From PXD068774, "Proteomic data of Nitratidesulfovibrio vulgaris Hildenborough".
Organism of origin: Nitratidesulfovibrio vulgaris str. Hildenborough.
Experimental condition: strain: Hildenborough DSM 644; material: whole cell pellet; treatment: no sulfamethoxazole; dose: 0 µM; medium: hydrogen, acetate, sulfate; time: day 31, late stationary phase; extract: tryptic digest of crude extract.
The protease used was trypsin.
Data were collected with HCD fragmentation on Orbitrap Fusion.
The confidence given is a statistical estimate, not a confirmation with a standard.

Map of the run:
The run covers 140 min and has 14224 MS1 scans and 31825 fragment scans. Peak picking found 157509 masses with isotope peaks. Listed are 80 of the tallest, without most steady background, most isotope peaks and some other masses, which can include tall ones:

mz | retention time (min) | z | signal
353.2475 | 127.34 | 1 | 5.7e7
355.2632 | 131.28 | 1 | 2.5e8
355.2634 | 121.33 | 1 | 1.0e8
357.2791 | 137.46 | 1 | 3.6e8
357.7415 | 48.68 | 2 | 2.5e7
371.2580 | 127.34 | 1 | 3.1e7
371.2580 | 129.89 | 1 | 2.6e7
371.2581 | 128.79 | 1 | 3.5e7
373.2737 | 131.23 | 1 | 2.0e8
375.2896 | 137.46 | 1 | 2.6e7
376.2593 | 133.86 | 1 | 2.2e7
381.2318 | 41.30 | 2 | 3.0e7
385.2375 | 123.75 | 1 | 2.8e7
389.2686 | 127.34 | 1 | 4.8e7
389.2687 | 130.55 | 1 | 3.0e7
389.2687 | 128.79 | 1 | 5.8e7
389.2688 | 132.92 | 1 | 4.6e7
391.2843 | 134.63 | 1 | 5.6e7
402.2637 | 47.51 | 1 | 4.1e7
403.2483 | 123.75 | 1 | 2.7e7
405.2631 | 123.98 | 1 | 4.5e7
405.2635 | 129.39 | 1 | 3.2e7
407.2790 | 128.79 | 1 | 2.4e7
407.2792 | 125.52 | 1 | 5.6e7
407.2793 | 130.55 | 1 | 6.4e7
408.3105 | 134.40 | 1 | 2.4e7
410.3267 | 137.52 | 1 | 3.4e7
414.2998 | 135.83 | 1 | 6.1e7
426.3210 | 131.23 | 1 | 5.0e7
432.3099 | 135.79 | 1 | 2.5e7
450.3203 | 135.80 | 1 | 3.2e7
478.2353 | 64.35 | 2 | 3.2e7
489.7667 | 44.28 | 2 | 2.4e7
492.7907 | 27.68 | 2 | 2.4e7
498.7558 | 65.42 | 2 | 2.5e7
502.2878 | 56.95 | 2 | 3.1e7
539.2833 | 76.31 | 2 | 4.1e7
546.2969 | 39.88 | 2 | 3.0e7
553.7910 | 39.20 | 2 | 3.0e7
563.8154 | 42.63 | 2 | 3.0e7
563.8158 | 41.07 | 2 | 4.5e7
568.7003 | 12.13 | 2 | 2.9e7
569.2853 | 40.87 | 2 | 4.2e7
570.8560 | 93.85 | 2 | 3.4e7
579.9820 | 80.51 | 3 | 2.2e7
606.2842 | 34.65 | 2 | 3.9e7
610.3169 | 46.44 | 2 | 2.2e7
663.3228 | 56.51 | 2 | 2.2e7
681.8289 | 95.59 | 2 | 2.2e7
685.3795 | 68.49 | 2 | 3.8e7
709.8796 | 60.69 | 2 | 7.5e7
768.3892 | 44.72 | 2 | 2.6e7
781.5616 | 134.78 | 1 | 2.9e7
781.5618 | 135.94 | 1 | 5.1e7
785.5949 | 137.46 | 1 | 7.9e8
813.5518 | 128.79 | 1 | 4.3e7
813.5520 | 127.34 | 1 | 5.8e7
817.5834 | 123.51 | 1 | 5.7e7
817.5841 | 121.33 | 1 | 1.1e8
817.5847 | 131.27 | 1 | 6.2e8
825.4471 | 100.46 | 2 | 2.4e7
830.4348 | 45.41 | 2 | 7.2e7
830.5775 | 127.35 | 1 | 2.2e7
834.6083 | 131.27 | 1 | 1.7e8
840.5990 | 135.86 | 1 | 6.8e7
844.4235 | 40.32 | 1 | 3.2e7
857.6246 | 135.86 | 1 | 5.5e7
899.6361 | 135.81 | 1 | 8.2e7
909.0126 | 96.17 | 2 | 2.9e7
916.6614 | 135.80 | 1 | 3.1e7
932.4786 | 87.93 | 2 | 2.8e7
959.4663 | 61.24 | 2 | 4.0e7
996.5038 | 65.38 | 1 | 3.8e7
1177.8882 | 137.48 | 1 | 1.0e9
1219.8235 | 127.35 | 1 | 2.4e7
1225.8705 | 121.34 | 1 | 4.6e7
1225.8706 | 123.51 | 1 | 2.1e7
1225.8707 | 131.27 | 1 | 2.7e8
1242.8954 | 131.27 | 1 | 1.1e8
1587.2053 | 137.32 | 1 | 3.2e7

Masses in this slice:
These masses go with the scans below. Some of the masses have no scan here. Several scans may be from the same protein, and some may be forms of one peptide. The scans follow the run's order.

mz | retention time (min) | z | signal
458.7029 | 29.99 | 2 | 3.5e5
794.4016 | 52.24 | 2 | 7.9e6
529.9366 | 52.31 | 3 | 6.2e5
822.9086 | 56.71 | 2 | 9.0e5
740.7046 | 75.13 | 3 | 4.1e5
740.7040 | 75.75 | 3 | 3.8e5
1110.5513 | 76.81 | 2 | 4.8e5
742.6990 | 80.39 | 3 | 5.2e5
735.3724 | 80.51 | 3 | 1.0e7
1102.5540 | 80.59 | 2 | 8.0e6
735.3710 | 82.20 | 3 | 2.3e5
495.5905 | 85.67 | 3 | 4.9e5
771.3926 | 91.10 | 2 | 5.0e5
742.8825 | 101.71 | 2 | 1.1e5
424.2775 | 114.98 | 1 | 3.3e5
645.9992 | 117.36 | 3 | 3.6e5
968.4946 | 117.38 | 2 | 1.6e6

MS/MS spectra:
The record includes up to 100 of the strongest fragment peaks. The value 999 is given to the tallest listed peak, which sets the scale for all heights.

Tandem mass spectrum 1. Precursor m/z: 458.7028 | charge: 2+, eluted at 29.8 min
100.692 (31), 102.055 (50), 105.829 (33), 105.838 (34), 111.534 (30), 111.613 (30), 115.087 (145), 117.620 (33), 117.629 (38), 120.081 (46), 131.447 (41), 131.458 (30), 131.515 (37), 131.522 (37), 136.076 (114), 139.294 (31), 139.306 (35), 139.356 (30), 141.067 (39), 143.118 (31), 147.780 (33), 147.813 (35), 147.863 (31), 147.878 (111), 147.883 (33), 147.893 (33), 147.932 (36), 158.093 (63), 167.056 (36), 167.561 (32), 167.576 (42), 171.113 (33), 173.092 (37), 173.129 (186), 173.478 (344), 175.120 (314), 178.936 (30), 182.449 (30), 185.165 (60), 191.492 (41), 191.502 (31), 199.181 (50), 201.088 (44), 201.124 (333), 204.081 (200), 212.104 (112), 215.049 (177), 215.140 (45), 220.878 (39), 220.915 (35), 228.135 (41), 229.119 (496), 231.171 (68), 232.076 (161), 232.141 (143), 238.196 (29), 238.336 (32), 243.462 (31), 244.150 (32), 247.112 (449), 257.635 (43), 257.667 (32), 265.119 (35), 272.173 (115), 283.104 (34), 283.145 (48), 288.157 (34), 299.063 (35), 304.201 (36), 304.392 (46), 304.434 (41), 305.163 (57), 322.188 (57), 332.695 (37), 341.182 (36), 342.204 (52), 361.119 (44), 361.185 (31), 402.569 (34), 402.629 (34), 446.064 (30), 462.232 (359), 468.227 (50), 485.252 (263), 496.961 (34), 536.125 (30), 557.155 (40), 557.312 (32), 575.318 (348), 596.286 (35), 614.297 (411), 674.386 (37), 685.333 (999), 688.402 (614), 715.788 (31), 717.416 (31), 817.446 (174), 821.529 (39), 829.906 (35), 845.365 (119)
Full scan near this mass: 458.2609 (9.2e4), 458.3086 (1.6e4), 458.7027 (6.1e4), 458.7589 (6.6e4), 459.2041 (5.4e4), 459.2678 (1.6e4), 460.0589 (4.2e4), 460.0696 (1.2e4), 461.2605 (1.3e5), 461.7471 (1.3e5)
Fragment ions: 175.120 y1; 322.188 y2; 485.252 y3; 614.297 y4; 685.333 y5; 845.365 y6; 232.076 b2; 158.093 y1-NH3; 305.163 y2-NH3; 468.227 y3-NH3; 596.286 y4-H2O; 204.081 a2; 361.119 internal C[+57.0215]AE; 102.055 immonium E; 120.081 immonium F; 136.076 immonium Y
Likeliest peptide: AC[+57.0215]AEYFR, probability 0.99
Protein: ATP synthase subunit beta (atpD, Q72E04)

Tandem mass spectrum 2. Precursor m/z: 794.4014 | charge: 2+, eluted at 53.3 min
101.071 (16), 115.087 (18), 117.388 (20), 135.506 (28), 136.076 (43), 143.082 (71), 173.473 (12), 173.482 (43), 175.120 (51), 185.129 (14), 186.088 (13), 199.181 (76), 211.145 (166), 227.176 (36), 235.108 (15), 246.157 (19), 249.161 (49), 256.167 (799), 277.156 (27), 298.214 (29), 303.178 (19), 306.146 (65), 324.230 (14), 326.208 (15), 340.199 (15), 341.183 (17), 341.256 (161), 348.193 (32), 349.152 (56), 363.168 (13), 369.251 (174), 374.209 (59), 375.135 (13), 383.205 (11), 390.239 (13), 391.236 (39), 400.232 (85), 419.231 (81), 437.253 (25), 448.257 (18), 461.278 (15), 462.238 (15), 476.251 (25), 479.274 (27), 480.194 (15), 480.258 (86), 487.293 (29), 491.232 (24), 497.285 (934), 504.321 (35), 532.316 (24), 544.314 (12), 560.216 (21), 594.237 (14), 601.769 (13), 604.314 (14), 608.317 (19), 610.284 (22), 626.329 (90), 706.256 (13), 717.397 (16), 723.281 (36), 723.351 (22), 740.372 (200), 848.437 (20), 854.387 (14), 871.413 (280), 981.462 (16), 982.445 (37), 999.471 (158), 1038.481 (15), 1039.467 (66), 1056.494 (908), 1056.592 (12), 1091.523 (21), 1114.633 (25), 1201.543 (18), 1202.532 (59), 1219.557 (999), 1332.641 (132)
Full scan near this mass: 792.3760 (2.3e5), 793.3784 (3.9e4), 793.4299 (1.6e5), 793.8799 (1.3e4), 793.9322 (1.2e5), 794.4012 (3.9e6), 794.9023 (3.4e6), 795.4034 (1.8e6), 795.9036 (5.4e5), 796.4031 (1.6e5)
Fragment ions: 175.120 y1; 246.157 y2; 303.178 y3; 400.232 y4; 497.285 y5; 626.329 y6; 740.372 y7; 871.413 y8; 999.471 y9; 1056.494 y10; 1219.557 y11; 610.284 y11++; 1332.641 y12; 143.082 b2; 256.167 b3; 369.251 b4; 532.316 b5; 717.397 b7; 848.437 b8; 1091.523 b10; 383.205 y4-NH3; 480.258 y5-NH3; 608.317 y6-H2O; 854.387 y8-NH3; 981.462 y9-H2O; 982.445 y9-NH3; 491.232 y9-H2O++; 1038.481 y10-H2O; 1039.467 y10-NH3; 1201.543 y11-H2O; 1202.532 y11-NH3; 601.769 y11-NH3++; 115.087 a2; 341.256 a4; 504.321 a5; 185.129 internal AL; 186.088 internal GQ; 199.181 internal LI-CO; 227.176 internal LI; 249.161 internal IY-CO; 277.156 internal IY; 298.214 internal ALI; 349.152 internal YGQ; 375.135 internal MNE; 390.239 internal LIY; 461.278 internal ALIY; 462.238 internal IYGQ; 480.194 internal YGQM; 101.071 immonium Q; 136.076 immonium Y
Likeliest peptide: AALIYGQMNEPPGAR, probability 0.99
Protein: ATP synthase subunit beta (atpD, Q72E04)

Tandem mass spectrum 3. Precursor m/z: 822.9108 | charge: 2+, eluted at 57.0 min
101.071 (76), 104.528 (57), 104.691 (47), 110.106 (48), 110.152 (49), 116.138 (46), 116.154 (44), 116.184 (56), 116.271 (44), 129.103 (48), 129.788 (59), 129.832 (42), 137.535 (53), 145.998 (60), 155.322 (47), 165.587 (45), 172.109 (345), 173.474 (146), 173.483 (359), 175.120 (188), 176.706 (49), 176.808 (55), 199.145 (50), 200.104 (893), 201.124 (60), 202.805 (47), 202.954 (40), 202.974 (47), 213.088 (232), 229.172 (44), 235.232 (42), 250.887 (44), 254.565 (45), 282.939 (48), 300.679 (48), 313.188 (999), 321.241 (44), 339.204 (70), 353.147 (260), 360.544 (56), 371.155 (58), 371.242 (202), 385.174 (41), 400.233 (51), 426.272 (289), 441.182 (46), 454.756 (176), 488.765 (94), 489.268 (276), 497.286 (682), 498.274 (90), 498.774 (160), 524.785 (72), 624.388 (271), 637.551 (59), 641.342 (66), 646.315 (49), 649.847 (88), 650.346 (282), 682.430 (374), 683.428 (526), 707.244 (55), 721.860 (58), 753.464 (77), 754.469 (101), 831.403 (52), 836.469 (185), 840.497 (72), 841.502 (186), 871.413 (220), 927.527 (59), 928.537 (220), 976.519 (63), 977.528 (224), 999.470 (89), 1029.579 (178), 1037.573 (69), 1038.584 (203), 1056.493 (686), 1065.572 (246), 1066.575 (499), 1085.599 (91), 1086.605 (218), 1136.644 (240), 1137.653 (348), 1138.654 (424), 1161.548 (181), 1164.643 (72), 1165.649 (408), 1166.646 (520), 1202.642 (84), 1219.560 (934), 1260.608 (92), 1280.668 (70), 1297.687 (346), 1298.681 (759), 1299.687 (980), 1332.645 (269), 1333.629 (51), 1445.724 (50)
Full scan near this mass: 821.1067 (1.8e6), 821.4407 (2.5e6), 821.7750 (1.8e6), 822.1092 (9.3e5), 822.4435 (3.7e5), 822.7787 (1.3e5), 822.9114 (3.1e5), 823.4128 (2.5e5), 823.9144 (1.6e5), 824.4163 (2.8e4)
Against scan 2, this peptide measures about 57.02 Da heavier. Recurring here: scan 2's y1, y4, y5, y8, y9, y10, y11 and y12. Moved by the same mass: scan 2's b2 to 200.104, b3 to 313.188, b4 to 426.272.
Fragment ions: 175.120 y1; 400.233 y4; 497.286 y5; 871.413 y8; 999.470 y9; 1056.493 y10; 1219.560 y11; 1332.645 y12; 1445.724 y13; 200.104 b2; 313.188 b3; 426.272 b4; 101.071 a1; 172.109 a2
Likeliest peptide: [+57.0215]-AALIYGQMNEPPGAR, probability 0.70
Protein: ATP synthase subunit beta (atpD, Q72E04), if the peptide is right

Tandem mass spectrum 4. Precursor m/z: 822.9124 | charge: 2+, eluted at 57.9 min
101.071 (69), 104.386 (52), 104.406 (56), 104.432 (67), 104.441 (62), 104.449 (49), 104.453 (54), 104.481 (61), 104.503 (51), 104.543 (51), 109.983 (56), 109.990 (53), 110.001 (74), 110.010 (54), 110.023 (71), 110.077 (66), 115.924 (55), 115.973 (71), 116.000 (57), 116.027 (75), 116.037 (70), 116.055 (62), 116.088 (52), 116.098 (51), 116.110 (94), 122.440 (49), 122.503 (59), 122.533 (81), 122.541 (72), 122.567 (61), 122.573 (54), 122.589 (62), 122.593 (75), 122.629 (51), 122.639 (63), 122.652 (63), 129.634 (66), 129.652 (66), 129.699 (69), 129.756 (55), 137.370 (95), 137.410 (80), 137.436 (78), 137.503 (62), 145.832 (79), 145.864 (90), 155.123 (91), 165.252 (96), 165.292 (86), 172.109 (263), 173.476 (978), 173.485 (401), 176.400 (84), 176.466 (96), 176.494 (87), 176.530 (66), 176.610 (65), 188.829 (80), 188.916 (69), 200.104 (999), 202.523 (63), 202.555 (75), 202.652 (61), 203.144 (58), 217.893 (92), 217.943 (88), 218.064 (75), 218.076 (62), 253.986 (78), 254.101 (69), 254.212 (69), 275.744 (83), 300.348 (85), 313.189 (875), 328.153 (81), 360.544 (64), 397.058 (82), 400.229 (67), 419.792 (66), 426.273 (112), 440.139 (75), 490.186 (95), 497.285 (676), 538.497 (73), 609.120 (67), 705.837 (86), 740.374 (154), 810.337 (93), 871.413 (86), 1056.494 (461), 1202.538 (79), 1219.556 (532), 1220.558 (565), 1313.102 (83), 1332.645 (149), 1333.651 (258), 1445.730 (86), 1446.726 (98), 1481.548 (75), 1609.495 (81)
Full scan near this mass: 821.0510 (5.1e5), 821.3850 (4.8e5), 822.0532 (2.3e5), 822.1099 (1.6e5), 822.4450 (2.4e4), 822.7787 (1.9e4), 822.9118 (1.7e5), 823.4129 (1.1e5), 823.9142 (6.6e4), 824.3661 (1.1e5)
Compared with scan 2, this peptide measures about 57.02 Da heavier. Shared peaks include that scan's y4, y5, y7, y8, y10, y11 and y12. Shifted by that mass: that scan's b2 to 200.104, b3 to 313.189, b4 to 426.273.
Fragment ions: 400.229 y4; 497.285 y5; 740.374 y7; 871.413 y8; 1056.494 y10; 1219.556 y11; 1332.645 y12; 1445.730 y13; 200.104 b2; 313.189 b3; 426.273 b4; 1202.538 y11-NH3; 101.071 a1; 172.109 a2; 1220.558 y11 isotope; 1446.726 y13 isotope
Likeliest peptide: [+57.0215]-AALIYGQMNEPPGAR, probability 0.70
Protein: ATP synthase subunit beta (atpD, Q72E04), if the peptide is right

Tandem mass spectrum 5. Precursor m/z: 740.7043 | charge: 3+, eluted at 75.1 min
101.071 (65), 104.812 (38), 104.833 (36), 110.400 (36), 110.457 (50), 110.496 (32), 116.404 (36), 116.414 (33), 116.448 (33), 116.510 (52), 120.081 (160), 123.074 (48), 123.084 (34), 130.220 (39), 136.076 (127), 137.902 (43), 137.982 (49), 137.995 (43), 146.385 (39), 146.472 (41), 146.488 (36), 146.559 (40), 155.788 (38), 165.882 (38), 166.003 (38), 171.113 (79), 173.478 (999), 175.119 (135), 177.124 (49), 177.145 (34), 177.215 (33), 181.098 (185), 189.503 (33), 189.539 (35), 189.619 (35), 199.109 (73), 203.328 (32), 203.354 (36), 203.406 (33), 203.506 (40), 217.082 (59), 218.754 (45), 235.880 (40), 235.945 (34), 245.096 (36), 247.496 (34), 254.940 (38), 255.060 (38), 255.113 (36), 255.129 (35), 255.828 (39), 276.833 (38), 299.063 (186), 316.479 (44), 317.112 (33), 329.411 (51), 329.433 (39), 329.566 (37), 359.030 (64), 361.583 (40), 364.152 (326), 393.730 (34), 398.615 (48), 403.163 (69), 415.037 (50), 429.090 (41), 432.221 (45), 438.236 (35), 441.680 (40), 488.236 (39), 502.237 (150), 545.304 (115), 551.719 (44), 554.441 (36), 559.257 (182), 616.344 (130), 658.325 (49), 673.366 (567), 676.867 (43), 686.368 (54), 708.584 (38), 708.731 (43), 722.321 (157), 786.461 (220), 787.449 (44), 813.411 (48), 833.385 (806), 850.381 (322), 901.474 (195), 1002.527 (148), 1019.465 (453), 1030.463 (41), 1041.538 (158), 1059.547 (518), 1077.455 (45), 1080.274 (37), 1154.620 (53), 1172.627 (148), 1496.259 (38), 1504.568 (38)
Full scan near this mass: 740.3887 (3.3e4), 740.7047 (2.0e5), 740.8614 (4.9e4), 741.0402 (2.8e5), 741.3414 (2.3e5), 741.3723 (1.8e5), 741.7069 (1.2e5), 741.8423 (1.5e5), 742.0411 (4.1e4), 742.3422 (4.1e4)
Fragment ions: 175.119 y1; 432.221 y3; 545.304 y4; 616.344 y5; 673.366 y6; 393.730 y7++; 901.474 y8; 1002.527 y9; 1059.547 y10; 1172.627 y11; 245.096 b2; 403.163 b4; 502.237 b5; 559.257 b6; 722.321 b7; 850.381 b8; 1041.538 y10-H2O; 1154.620 y11-H2O; 676.867 y13-H2O++; 181.098 b2-CH4SO; 438.236 b5-CH4SO; 658.325 b7-CH4SO; 1030.463 b10-H2O; 101.071 immonium Q; 136.076 immonium Y
Likeliest peptide: M[+15.9949]PSAVGYQPTLGTDLGALQER, probability 0.99
Protein: ATP synthase subunit beta (atpD, Q72E04)

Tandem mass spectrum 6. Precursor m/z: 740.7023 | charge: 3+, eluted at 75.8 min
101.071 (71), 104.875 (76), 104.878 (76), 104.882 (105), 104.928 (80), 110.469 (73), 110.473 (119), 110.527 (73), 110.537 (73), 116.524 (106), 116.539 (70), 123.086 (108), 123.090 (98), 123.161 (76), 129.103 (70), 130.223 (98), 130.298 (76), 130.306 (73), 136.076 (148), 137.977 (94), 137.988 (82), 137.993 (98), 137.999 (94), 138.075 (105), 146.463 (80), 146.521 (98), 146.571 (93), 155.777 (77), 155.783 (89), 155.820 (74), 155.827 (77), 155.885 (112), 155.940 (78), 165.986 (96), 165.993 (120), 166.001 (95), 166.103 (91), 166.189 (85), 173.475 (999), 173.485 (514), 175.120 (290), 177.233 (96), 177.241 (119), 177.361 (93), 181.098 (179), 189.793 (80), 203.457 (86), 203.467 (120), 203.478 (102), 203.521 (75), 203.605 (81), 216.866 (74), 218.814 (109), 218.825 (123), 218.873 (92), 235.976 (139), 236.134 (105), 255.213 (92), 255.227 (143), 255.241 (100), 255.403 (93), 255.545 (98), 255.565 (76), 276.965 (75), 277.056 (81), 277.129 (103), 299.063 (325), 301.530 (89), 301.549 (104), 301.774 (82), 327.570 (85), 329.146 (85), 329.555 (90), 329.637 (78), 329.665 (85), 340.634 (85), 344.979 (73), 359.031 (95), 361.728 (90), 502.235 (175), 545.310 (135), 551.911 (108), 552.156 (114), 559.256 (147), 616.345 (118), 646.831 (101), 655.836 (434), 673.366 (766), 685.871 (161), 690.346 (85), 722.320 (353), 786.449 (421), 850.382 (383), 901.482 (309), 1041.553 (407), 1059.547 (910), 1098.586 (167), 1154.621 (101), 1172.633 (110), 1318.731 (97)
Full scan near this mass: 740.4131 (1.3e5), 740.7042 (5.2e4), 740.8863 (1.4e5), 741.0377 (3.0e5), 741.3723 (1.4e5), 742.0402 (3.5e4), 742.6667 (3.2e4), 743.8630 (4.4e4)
The same precursor as scan 5. The peaks in common include that scan's b8, y1, y4, y5, y6, y8, y10 and y11.
Fragment ions: 175.120 y1; 545.310 y4; 616.345 y5; 673.366 y6; 786.449 y7; 901.482 y8; 1059.547 y10; 1172.633 y11; 685.871 y13++; 502.235 b5; 559.256 b6; 722.320 b7; 850.382 b8; 1154.621 y11-H2O; 181.098 b2-CH4SO; 101.071 immonium Q; 136.076 immonium Y
Likeliest peptide: M[+15.9949]PSAVGYQPTLGTDLGALQER, probability 0.99
Protein: ATP synthase subunit beta (atpD, Q72E04)

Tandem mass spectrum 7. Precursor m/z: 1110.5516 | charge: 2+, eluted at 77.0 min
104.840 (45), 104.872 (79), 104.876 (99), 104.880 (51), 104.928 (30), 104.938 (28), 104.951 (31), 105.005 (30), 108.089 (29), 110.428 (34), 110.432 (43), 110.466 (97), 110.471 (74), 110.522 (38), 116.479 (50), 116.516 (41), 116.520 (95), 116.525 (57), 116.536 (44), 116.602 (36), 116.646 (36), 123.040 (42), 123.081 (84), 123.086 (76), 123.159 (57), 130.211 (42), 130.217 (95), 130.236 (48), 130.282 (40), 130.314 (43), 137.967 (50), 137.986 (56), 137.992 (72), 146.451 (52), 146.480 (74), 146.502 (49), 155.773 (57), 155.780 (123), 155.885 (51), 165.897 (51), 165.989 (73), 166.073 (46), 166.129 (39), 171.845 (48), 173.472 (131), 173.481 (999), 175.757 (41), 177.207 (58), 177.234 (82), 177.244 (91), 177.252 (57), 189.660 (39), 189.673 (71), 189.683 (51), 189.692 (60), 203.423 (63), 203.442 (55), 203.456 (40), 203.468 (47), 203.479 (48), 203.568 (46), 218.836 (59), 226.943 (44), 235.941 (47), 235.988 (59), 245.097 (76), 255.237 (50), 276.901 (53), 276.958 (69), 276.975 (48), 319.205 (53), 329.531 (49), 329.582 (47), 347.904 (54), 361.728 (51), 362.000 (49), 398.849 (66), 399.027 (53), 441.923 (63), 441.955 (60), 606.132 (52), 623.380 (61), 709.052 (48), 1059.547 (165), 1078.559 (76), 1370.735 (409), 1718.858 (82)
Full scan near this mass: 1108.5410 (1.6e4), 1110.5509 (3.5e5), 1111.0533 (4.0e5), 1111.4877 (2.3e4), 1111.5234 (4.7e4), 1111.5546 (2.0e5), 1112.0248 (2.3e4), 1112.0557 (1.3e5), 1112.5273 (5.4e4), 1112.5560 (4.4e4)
Fragment ions: 1059.547 y10; 1370.735 y13; 1718.858 y16; 245.097 b2; 1078.559 p-CH4SO++
Likeliest peptide: M[+15.9949]PSAVGYQPTLGTDLGALQER, probability 0.60
Protein: ATP synthase subunit beta (atpD, Q72E04), if the peptide is right

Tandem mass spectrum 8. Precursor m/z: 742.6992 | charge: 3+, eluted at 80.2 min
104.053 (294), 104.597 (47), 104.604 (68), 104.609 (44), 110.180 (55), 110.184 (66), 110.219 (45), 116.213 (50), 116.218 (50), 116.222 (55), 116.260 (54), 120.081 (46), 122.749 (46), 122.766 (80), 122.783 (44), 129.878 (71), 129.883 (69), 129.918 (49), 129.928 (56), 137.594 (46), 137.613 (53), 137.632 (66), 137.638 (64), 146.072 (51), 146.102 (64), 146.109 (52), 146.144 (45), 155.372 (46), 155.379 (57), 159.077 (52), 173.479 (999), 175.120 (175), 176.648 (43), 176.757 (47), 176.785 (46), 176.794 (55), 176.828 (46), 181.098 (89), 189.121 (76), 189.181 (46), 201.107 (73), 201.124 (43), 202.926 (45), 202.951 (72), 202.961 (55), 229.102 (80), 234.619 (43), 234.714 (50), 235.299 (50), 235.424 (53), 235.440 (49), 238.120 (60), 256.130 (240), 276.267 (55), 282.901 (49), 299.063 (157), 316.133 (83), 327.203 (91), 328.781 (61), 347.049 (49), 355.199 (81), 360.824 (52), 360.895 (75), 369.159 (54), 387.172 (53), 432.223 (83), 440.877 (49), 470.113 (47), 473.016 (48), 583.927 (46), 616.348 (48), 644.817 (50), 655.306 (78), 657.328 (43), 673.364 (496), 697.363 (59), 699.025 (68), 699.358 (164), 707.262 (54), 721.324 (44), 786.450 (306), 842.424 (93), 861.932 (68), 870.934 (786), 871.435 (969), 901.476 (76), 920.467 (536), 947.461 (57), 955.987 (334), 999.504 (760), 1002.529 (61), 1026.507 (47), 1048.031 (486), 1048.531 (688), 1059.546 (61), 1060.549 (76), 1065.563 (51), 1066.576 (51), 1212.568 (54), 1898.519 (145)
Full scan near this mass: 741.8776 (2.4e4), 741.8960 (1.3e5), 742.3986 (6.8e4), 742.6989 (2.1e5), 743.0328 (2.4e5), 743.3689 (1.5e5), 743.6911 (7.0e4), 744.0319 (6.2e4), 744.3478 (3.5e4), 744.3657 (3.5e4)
Fragment ions: nothing assigned
Likeliest peptide: no reliable match

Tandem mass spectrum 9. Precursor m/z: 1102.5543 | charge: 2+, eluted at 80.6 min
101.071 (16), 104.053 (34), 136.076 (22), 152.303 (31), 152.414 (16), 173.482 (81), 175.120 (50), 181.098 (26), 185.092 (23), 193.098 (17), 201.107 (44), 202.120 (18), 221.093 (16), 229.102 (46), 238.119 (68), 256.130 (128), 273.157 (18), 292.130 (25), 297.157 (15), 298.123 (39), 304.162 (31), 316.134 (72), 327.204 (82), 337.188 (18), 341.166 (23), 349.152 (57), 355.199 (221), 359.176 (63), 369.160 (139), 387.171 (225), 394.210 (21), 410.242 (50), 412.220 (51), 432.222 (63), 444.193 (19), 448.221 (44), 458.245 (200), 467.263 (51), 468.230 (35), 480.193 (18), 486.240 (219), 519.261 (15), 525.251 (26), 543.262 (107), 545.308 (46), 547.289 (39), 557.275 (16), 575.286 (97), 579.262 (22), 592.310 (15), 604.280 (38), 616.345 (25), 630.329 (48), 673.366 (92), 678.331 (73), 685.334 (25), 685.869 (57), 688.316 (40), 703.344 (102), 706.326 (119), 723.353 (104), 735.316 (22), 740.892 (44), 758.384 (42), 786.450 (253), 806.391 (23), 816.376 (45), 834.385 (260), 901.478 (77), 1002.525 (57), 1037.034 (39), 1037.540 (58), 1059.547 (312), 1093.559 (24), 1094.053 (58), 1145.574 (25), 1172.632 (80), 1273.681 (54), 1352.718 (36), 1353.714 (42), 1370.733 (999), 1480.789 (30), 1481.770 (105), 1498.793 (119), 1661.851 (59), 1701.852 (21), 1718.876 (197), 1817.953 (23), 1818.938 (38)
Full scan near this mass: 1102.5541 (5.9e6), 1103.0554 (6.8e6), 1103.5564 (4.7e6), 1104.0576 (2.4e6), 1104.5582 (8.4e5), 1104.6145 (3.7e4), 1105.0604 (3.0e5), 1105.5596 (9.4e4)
Compared with scan 6, this peptide measures about 15.99 Da lighter. Shared peaks include that scan's y4, y5, y6, y7, y8, y10, y11 and y13++. Moved by the same mass: that scan's b5 to 486.240, b6 to 543.262, b7 to 706.326, b8 to 834.385.
Fragment ions: 175.120 y1; 304.162 y2; 432.222 y3; 545.308 y4; 616.345 y5; 673.366 y6; 786.450 y7; 901.478 y8; 1002.525 y9; 1059.547 y10; 1172.632 y11; 1273.681 y12; 1370.733 y13; 685.869 y13++; 1498.793 y14; 1661.851 y15; 1718.876 y16; 1817.953 y17; 1037.034 y20++; 229.102 b2; 316.134 b3; 387.171 b4; 486.240 b5; 543.262 b6; 706.326 b7; 834.385 b8; 1145.574 b11; 1352.718 y13-H2O; 1353.714 y13-NH3; 1480.789 y14-H2O; 1481.770 y14-NH3; 740.892 y14-H2O++; 1701.852 y16-NH3; 298.123 b3-H2O; 369.160 b4-H2O; 468.230 b5-H2O; 525.251 b6-H2O; 688.316 b7-H2O; 816.376 b8-H2O; 201.107 a2; 359.176 a4; 458.245 a5; 678.331 a7; 806.391 a8; 1093.559 p-H2O++; 1094.053 p-NH3++; 185.092 internal PS; 193.098 internal GY-CO; 221.093 internal GY; 238.119 internal PSA-H2O; 256.130 internal PSA; 292.130 internal YQ; 349.152 internal GYQ; 355.199 internal PSAV; 412.220 internal PSAVG; 448.221 internal VGYQ; 575.286 internal PSAVGY; 101.071 immonium Q; 104.053 immonium M; 136.076 immonium Y; 1037.540 y20++ isotope
Likeliest peptide: MPSAVGYQPTLGTDLGALQER, probability 0.99
Protein: ATP synthase subunit beta (atpD, Q72E04)

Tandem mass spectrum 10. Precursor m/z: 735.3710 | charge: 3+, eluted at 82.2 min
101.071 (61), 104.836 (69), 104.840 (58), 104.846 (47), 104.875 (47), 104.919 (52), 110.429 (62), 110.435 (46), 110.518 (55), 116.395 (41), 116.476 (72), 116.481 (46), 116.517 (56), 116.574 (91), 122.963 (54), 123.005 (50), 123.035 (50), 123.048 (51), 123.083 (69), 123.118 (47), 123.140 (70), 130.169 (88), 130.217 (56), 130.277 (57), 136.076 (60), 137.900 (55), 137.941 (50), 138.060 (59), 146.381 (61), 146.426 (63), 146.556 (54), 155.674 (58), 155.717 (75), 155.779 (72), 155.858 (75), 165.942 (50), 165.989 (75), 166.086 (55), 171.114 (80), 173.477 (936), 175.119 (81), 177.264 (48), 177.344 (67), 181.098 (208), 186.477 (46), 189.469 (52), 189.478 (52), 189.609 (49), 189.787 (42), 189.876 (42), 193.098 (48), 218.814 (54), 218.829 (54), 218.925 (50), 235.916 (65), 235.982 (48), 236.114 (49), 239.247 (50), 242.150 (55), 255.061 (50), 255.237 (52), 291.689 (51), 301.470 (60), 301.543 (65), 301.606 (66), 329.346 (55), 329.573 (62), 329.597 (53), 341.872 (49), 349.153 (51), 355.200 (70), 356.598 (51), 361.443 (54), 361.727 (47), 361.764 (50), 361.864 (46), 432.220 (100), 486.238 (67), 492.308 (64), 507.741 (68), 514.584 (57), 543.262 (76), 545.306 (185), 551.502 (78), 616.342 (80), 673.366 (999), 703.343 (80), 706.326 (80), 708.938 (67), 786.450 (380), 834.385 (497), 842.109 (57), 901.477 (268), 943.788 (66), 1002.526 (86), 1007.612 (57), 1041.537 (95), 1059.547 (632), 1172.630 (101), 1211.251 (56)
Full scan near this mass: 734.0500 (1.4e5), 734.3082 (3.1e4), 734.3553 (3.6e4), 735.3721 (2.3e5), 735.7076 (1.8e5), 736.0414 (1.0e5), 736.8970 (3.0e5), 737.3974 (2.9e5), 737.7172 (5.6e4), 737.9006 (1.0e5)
Same neutral mass as scan 9, at another charge, but 2 min later. Recurring here: scan 9's y4, y5, y6, y7, y8, y9, y10 and y11.
Fragment ions: 175.119 y1; 432.220 y3; 545.306 y4; 616.342 y5; 673.366 y6; 786.450 y7; 901.477 y8; 1002.526 y9; 1059.547 y10; 1172.630 y11; 486.238 b5; 543.262 b6; 706.326 b7; 834.385 b8; 1041.537 y10-H2O; 242.150 internal LGA; 349.153 internal GYQ; 355.200 internal PSAV; 101.071 immonium Q; 136.076 immonium Y
Likeliest peptide: MPSAVGYQPTLGTDLGALQER, probability 0.99
Protein: ATP synthase subunit beta (atpD, Q72E04)

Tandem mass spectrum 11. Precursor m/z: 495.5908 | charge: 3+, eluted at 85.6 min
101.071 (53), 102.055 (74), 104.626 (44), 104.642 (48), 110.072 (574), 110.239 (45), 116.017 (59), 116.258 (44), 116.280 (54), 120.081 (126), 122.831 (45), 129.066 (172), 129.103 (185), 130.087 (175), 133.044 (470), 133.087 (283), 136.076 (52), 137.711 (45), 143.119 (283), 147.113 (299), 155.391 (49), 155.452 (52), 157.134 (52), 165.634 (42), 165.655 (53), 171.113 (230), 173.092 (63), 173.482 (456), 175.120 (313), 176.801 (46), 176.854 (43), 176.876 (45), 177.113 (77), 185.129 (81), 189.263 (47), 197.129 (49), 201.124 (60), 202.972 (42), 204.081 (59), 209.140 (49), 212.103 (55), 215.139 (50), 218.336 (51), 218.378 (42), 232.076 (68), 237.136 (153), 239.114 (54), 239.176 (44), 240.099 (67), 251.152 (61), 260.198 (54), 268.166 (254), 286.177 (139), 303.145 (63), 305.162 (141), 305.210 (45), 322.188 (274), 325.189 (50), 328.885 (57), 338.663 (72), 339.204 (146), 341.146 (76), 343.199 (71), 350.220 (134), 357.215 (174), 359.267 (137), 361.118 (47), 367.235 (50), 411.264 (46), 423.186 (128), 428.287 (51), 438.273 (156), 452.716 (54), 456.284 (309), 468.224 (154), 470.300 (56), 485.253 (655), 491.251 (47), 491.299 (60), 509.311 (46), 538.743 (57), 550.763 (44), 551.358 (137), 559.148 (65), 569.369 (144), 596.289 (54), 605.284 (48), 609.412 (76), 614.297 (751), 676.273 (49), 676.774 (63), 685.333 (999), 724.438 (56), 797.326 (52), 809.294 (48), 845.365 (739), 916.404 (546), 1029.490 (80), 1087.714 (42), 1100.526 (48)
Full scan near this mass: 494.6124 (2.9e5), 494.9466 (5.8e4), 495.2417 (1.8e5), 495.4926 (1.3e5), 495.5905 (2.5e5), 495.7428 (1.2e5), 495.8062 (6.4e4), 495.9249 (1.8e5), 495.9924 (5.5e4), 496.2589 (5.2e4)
Compared with scan 1, the neutral mass is about 568.36 Da heavier. Shared peaks include that scan's y1, y2, y3, y4, y5 and y6.
Fragment ions: 175.120 y1; 322.188 y2; 485.253 y3; 614.297 y4; 685.333 y5; 845.365 y6; 423.186 y6++; 916.404 y7; 1029.490 y8; 1100.526 y9; 550.763 y9++; 171.113 b2; 456.284 b5; 569.369 b6; 305.162 y2-NH3; 468.224 y3-NH3; 596.289 y4-H2O; 367.235 b4-H2O; 438.273 b5-H2O; 551.358 b6-H2O; 143.119 a2; 428.287 a5; 157.134 internal AL-CO; 173.092 internal TA; 185.129 internal AL; 197.129 internal LT-H2O; 204.081 internal AC[+57.0215]-CO; 215.139 internal LT; 232.076 internal AC[+57.0215]; 268.166 internal ALT-H2O; 286.177 internal ALT; 357.215 internal ALTA; 361.118 internal C[+57.0215]AE; 102.055 immonium E; 120.081 immonium F; 133.044 immonium C(cam); 136.076 immonium Y
Likeliest peptide: VALTALAC[+57.0215]AEYFR, probability 0.99
Protein: ATP synthase subunit beta (atpD, Q72E04)

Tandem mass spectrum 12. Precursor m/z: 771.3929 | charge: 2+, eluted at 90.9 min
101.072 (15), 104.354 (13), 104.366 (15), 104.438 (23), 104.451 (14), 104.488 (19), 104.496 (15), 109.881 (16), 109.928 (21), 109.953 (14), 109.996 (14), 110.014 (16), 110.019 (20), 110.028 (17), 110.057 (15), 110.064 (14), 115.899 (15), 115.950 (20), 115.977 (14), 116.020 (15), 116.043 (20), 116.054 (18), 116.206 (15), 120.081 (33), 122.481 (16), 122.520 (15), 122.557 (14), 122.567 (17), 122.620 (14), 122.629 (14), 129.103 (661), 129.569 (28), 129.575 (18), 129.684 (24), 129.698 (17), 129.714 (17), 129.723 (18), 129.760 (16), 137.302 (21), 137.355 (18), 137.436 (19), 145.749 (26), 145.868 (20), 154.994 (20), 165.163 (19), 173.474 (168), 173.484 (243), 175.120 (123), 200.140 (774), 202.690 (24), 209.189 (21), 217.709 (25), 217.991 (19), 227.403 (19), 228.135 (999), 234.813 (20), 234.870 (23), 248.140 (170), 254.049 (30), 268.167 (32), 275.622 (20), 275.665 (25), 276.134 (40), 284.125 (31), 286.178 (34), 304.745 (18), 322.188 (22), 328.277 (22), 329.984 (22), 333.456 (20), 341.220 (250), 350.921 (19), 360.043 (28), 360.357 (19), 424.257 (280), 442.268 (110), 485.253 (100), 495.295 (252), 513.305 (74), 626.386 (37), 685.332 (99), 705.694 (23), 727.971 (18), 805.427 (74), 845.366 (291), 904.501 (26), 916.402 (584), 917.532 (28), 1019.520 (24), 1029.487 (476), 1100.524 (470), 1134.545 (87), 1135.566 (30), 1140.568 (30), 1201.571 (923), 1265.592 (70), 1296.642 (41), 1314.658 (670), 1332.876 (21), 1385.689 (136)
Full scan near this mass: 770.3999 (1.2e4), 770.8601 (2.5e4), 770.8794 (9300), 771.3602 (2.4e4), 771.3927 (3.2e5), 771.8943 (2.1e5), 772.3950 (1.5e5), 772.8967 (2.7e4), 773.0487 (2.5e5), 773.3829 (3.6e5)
Relative to scan 11, this peptide measures about 57.02 Da heavier. Recurring here: scan 11's y1, y2, y3, y5, y6, y7, y8 and y9. Shifted by that mass: that scan's b2 to 228.135, b5 to 513.305, b6 to 626.386.
Fragment ions: 175.120 y1; 322.188 y2; 485.253 y3; 685.332 y5; 845.366 y6; 916.402 y7; 1029.487 y8; 1100.524 y9; 1201.571 y10; 1314.658 y11; 1385.689 y12; 228.135 b2; 341.220 b3; 442.268 b4; 513.305 b5; 626.386 b6; 1296.642 y11-H2O; 424.257 b4-H2O; 495.295 b5-H2O; 129.103 a1; 200.140 a2; 268.167 internal ALT-H2O; 286.178 internal ALT; 120.081 immonium F
Likeliest peptide: [+57.0215]-VALTALAC[+57.0215]AEYFR, probability 0.80
Protein: ATP synthase subunit beta (atpD, Q72E04), if the peptide is right

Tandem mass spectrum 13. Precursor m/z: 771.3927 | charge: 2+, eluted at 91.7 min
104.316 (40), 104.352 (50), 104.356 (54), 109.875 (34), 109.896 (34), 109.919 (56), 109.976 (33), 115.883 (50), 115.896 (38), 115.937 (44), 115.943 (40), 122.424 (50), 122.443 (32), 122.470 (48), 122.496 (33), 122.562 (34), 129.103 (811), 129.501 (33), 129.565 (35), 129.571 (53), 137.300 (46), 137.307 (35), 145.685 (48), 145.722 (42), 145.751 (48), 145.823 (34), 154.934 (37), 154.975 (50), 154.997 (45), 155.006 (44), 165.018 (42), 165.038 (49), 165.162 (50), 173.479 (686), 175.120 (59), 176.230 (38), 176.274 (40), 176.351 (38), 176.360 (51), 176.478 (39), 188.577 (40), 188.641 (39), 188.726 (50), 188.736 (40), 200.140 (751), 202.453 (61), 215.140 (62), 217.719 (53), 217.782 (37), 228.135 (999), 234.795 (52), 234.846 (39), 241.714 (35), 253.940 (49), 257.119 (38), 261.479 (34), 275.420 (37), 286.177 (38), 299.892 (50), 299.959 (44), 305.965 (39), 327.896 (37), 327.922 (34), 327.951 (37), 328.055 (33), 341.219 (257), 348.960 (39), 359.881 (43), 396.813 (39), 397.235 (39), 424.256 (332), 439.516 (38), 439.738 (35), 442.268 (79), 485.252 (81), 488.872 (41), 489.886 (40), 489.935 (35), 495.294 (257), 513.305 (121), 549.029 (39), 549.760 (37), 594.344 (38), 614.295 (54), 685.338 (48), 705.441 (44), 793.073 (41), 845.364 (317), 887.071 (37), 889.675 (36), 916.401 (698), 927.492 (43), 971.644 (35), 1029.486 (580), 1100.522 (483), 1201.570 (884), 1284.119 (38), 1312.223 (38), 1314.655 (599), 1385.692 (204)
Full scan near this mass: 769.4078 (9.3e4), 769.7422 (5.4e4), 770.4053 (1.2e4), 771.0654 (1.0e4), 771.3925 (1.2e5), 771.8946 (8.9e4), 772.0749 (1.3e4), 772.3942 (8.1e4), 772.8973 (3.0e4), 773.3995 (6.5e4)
Against scan 11, the neutral mass is about 57.02 Da heavier. Shared peaks include scan 11's y1, y3, y4, y5, y6, y7, y8 and y9. Moved by the same mass: scan 11's b2 to 228.135, b5 to 513.305.
Fragment ions: 175.120 y1; 485.252 y3; 614.295 y4; 685.338 y5; 845.364 y6; 916.401 y7; 1029.486 y8; 1100.522 y9; 1201.570 y10; 1314.655 y11; 1385.692 y12; 228.135 b2; 341.219 b3; 442.268 b4; 513.305 b5; 424.256 b4-H2O; 495.294 b5-H2O; 129.103 a1; 200.140 a2; 215.140 internal LT; 286.177 internal ALT
Likeliest peptide: [+57.0215]-VALTALAC[+57.0215]AEYFR, probability 0.85
Protein: ATP synthase subunit beta (atpD, Q72E04)

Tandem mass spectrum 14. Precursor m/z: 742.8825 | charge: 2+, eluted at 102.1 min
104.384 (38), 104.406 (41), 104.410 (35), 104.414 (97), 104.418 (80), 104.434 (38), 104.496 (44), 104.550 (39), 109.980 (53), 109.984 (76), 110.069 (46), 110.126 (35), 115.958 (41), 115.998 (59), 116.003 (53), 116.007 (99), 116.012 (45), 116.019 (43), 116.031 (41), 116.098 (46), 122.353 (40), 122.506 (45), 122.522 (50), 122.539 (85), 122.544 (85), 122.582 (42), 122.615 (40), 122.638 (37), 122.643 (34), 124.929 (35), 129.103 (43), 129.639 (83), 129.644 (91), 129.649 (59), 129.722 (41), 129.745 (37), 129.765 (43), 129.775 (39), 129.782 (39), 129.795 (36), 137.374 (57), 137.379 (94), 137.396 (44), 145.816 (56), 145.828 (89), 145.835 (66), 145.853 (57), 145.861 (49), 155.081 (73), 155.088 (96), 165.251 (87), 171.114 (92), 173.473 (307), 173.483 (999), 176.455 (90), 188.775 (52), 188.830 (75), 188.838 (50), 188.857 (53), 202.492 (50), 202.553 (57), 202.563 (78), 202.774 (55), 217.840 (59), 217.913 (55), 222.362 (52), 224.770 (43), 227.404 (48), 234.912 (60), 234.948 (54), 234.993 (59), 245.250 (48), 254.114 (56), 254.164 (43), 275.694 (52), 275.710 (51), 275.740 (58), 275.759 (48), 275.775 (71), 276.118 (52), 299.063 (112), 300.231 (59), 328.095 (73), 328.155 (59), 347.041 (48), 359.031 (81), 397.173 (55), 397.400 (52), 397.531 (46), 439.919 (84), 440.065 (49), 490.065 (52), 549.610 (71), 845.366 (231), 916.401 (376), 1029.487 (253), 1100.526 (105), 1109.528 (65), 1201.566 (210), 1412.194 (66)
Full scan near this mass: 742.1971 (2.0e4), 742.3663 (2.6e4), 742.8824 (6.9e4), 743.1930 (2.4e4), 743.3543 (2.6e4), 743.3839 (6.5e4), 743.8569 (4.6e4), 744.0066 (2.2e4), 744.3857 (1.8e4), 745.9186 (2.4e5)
Same neutral mass as scan 11, in a different charge state, but 16 min later. Recurring here: that scan's b2, y6, y7, y8 and y9.
Fragment ions: 845.366 y6; 916.401 y7; 1029.487 y8; 1100.526 y9; 1201.566 y10; 171.114 b2
Likeliest peptide: VALTALAC[+57.0215]AEYFR, probability 0.99
Protein: ATP synthase subunit beta (atpD, Q72E04)

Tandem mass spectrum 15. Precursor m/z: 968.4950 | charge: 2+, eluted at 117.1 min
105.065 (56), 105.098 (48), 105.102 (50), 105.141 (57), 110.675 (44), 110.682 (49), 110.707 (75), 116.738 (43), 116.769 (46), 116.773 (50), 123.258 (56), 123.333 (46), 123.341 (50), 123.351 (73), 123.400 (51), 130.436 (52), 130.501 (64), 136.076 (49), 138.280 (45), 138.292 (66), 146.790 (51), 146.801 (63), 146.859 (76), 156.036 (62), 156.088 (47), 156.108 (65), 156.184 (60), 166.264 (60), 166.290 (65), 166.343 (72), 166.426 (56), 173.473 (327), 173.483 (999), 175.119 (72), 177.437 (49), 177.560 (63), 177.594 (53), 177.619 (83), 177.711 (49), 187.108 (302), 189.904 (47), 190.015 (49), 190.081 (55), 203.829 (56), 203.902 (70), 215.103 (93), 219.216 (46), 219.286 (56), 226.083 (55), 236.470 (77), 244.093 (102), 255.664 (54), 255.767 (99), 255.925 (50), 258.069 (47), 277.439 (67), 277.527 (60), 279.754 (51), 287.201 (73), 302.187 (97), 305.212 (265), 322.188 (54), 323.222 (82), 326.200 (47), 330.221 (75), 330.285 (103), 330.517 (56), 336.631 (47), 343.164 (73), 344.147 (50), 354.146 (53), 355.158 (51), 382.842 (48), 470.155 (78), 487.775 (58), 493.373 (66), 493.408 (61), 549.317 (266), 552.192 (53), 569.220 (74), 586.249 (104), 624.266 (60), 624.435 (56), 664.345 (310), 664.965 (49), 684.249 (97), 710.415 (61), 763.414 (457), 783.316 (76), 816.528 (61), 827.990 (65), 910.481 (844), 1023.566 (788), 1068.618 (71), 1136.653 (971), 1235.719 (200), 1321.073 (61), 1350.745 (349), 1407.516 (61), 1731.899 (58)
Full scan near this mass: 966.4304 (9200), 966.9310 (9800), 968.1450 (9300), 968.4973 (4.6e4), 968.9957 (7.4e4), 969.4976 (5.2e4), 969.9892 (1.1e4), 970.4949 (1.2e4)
Fragment ions: 175.119 y1; 322.188 y2; 549.317 y4; 664.345 y5; 763.414 y6; 910.481 y7; 1023.566 y8; 1136.653 y9; 1235.719 y10; 1350.745 y11; 215.103 b2; 344.147 b3; 586.249 b5; 569.220 b5-NH3; 684.249 b6-NH3; 783.316 b7-NH3; 187.108 a2; 226.083 internal EN-H2O; 244.093 internal EN; 343.164 internal VEN
Likeliest peptide: DVENQDVLLFVDNIFR, probability 0.99
Protein: ATP synthase subunit beta (atpD, Q72E04)

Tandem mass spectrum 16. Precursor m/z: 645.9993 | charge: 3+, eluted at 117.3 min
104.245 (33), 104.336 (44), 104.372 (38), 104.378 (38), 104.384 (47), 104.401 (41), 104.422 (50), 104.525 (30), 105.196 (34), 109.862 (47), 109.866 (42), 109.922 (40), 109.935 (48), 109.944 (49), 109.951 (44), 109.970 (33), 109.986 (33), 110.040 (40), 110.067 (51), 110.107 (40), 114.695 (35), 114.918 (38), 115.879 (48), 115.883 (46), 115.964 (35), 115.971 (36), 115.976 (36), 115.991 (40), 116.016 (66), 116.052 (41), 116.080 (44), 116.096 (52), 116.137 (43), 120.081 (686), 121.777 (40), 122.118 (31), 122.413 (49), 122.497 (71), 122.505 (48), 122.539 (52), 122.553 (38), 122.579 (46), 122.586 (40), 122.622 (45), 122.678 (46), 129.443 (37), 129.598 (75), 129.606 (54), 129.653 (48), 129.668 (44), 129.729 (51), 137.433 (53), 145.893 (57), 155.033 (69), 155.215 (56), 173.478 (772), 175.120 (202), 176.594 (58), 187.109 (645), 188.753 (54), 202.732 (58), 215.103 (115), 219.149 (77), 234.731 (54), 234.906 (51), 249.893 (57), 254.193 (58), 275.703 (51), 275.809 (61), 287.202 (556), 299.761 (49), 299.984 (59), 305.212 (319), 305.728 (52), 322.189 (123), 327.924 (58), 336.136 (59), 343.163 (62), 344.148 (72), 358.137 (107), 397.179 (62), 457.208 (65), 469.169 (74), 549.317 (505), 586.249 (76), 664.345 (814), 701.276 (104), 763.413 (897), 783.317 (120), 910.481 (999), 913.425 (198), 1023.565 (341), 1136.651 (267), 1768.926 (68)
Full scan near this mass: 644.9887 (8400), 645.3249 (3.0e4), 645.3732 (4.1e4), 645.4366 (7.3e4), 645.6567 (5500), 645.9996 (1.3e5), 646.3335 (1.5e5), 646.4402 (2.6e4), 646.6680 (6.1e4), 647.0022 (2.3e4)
The same neutral mass as scan 15, at another charge and at about the same time. The peaks in common include scan 15's y1, y2, y4, y5, y6, y7, y8 and y9.
Fragment ions: 175.120 y1; 322.189 y2; 549.317 y4; 664.345 y5; 763.413 y6; 910.481 y7; 1023.565 y8; 1136.651 y9; 215.103 b2; 344.148 b3; 586.249 b5; 701.276 b6; 913.425 b8; 783.317 b7-NH3; 187.109 a2; 343.163 internal VEN; 358.137 internal NQD; 457.208 internal NQDV; 120.081 immonium F
Likeliest peptide: DVENQDVLLFVDNIFR, probability 0.99
Protein: ATP synthase subunit beta (atpD, Q72E04)

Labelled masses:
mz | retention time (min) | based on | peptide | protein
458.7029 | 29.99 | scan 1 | AC[+57.0215]AEYFR | atpD
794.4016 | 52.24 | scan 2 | AALIYGQMNEPPGAR | atpD
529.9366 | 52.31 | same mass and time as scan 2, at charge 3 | AALIYGQMNEPPGAR | atpD
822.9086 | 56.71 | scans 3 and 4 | [+57.0215]-AALIYGQMNEPPGAR (uncertain) | atpD, if the peptide is right
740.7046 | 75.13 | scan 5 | M[+15.9949]PSAVGYQPTLGTDLGALQER | atpD
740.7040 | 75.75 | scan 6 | M[+15.9949]PSAVGYQPTLGTDLGALQER | atpD
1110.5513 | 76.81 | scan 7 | M[+15.9949]PSAVGYQPTLGTDLGALQER (uncertain) | atpD, if the peptide is right
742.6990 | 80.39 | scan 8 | no label | -
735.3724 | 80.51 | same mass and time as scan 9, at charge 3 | MPSAVGYQPTLGTDLGALQER | atpD
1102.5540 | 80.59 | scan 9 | MPSAVGYQPTLGTDLGALQER | atpD
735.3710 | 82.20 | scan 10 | MPSAVGYQPTLGTDLGALQER | atpD
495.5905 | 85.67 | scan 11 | VALTALAC[+57.0215]AEYFR | atpD
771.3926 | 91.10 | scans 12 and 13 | [+57.0215]-VALTALAC[+57.0215]AEYFR | atpD
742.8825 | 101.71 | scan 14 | VALTALAC[+57.0215]AEYFR | atpD
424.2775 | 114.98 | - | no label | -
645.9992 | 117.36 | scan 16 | DVENQDVLLFVDNIFR | atpD
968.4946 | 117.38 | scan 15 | DVENQDVLLFVDNIFR | atpD

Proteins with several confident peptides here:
- Scans 1, 2, 5, 6, 9, 10, 11, 13, 14, 15 and 16: 5 peptides of ATP synthase subunit beta (atpD, Q72E04). These scans cover residues 209-223, 226-254 and 269-289 of its 470 residues. Scans 3, 4, 7 and 12 may belong here too.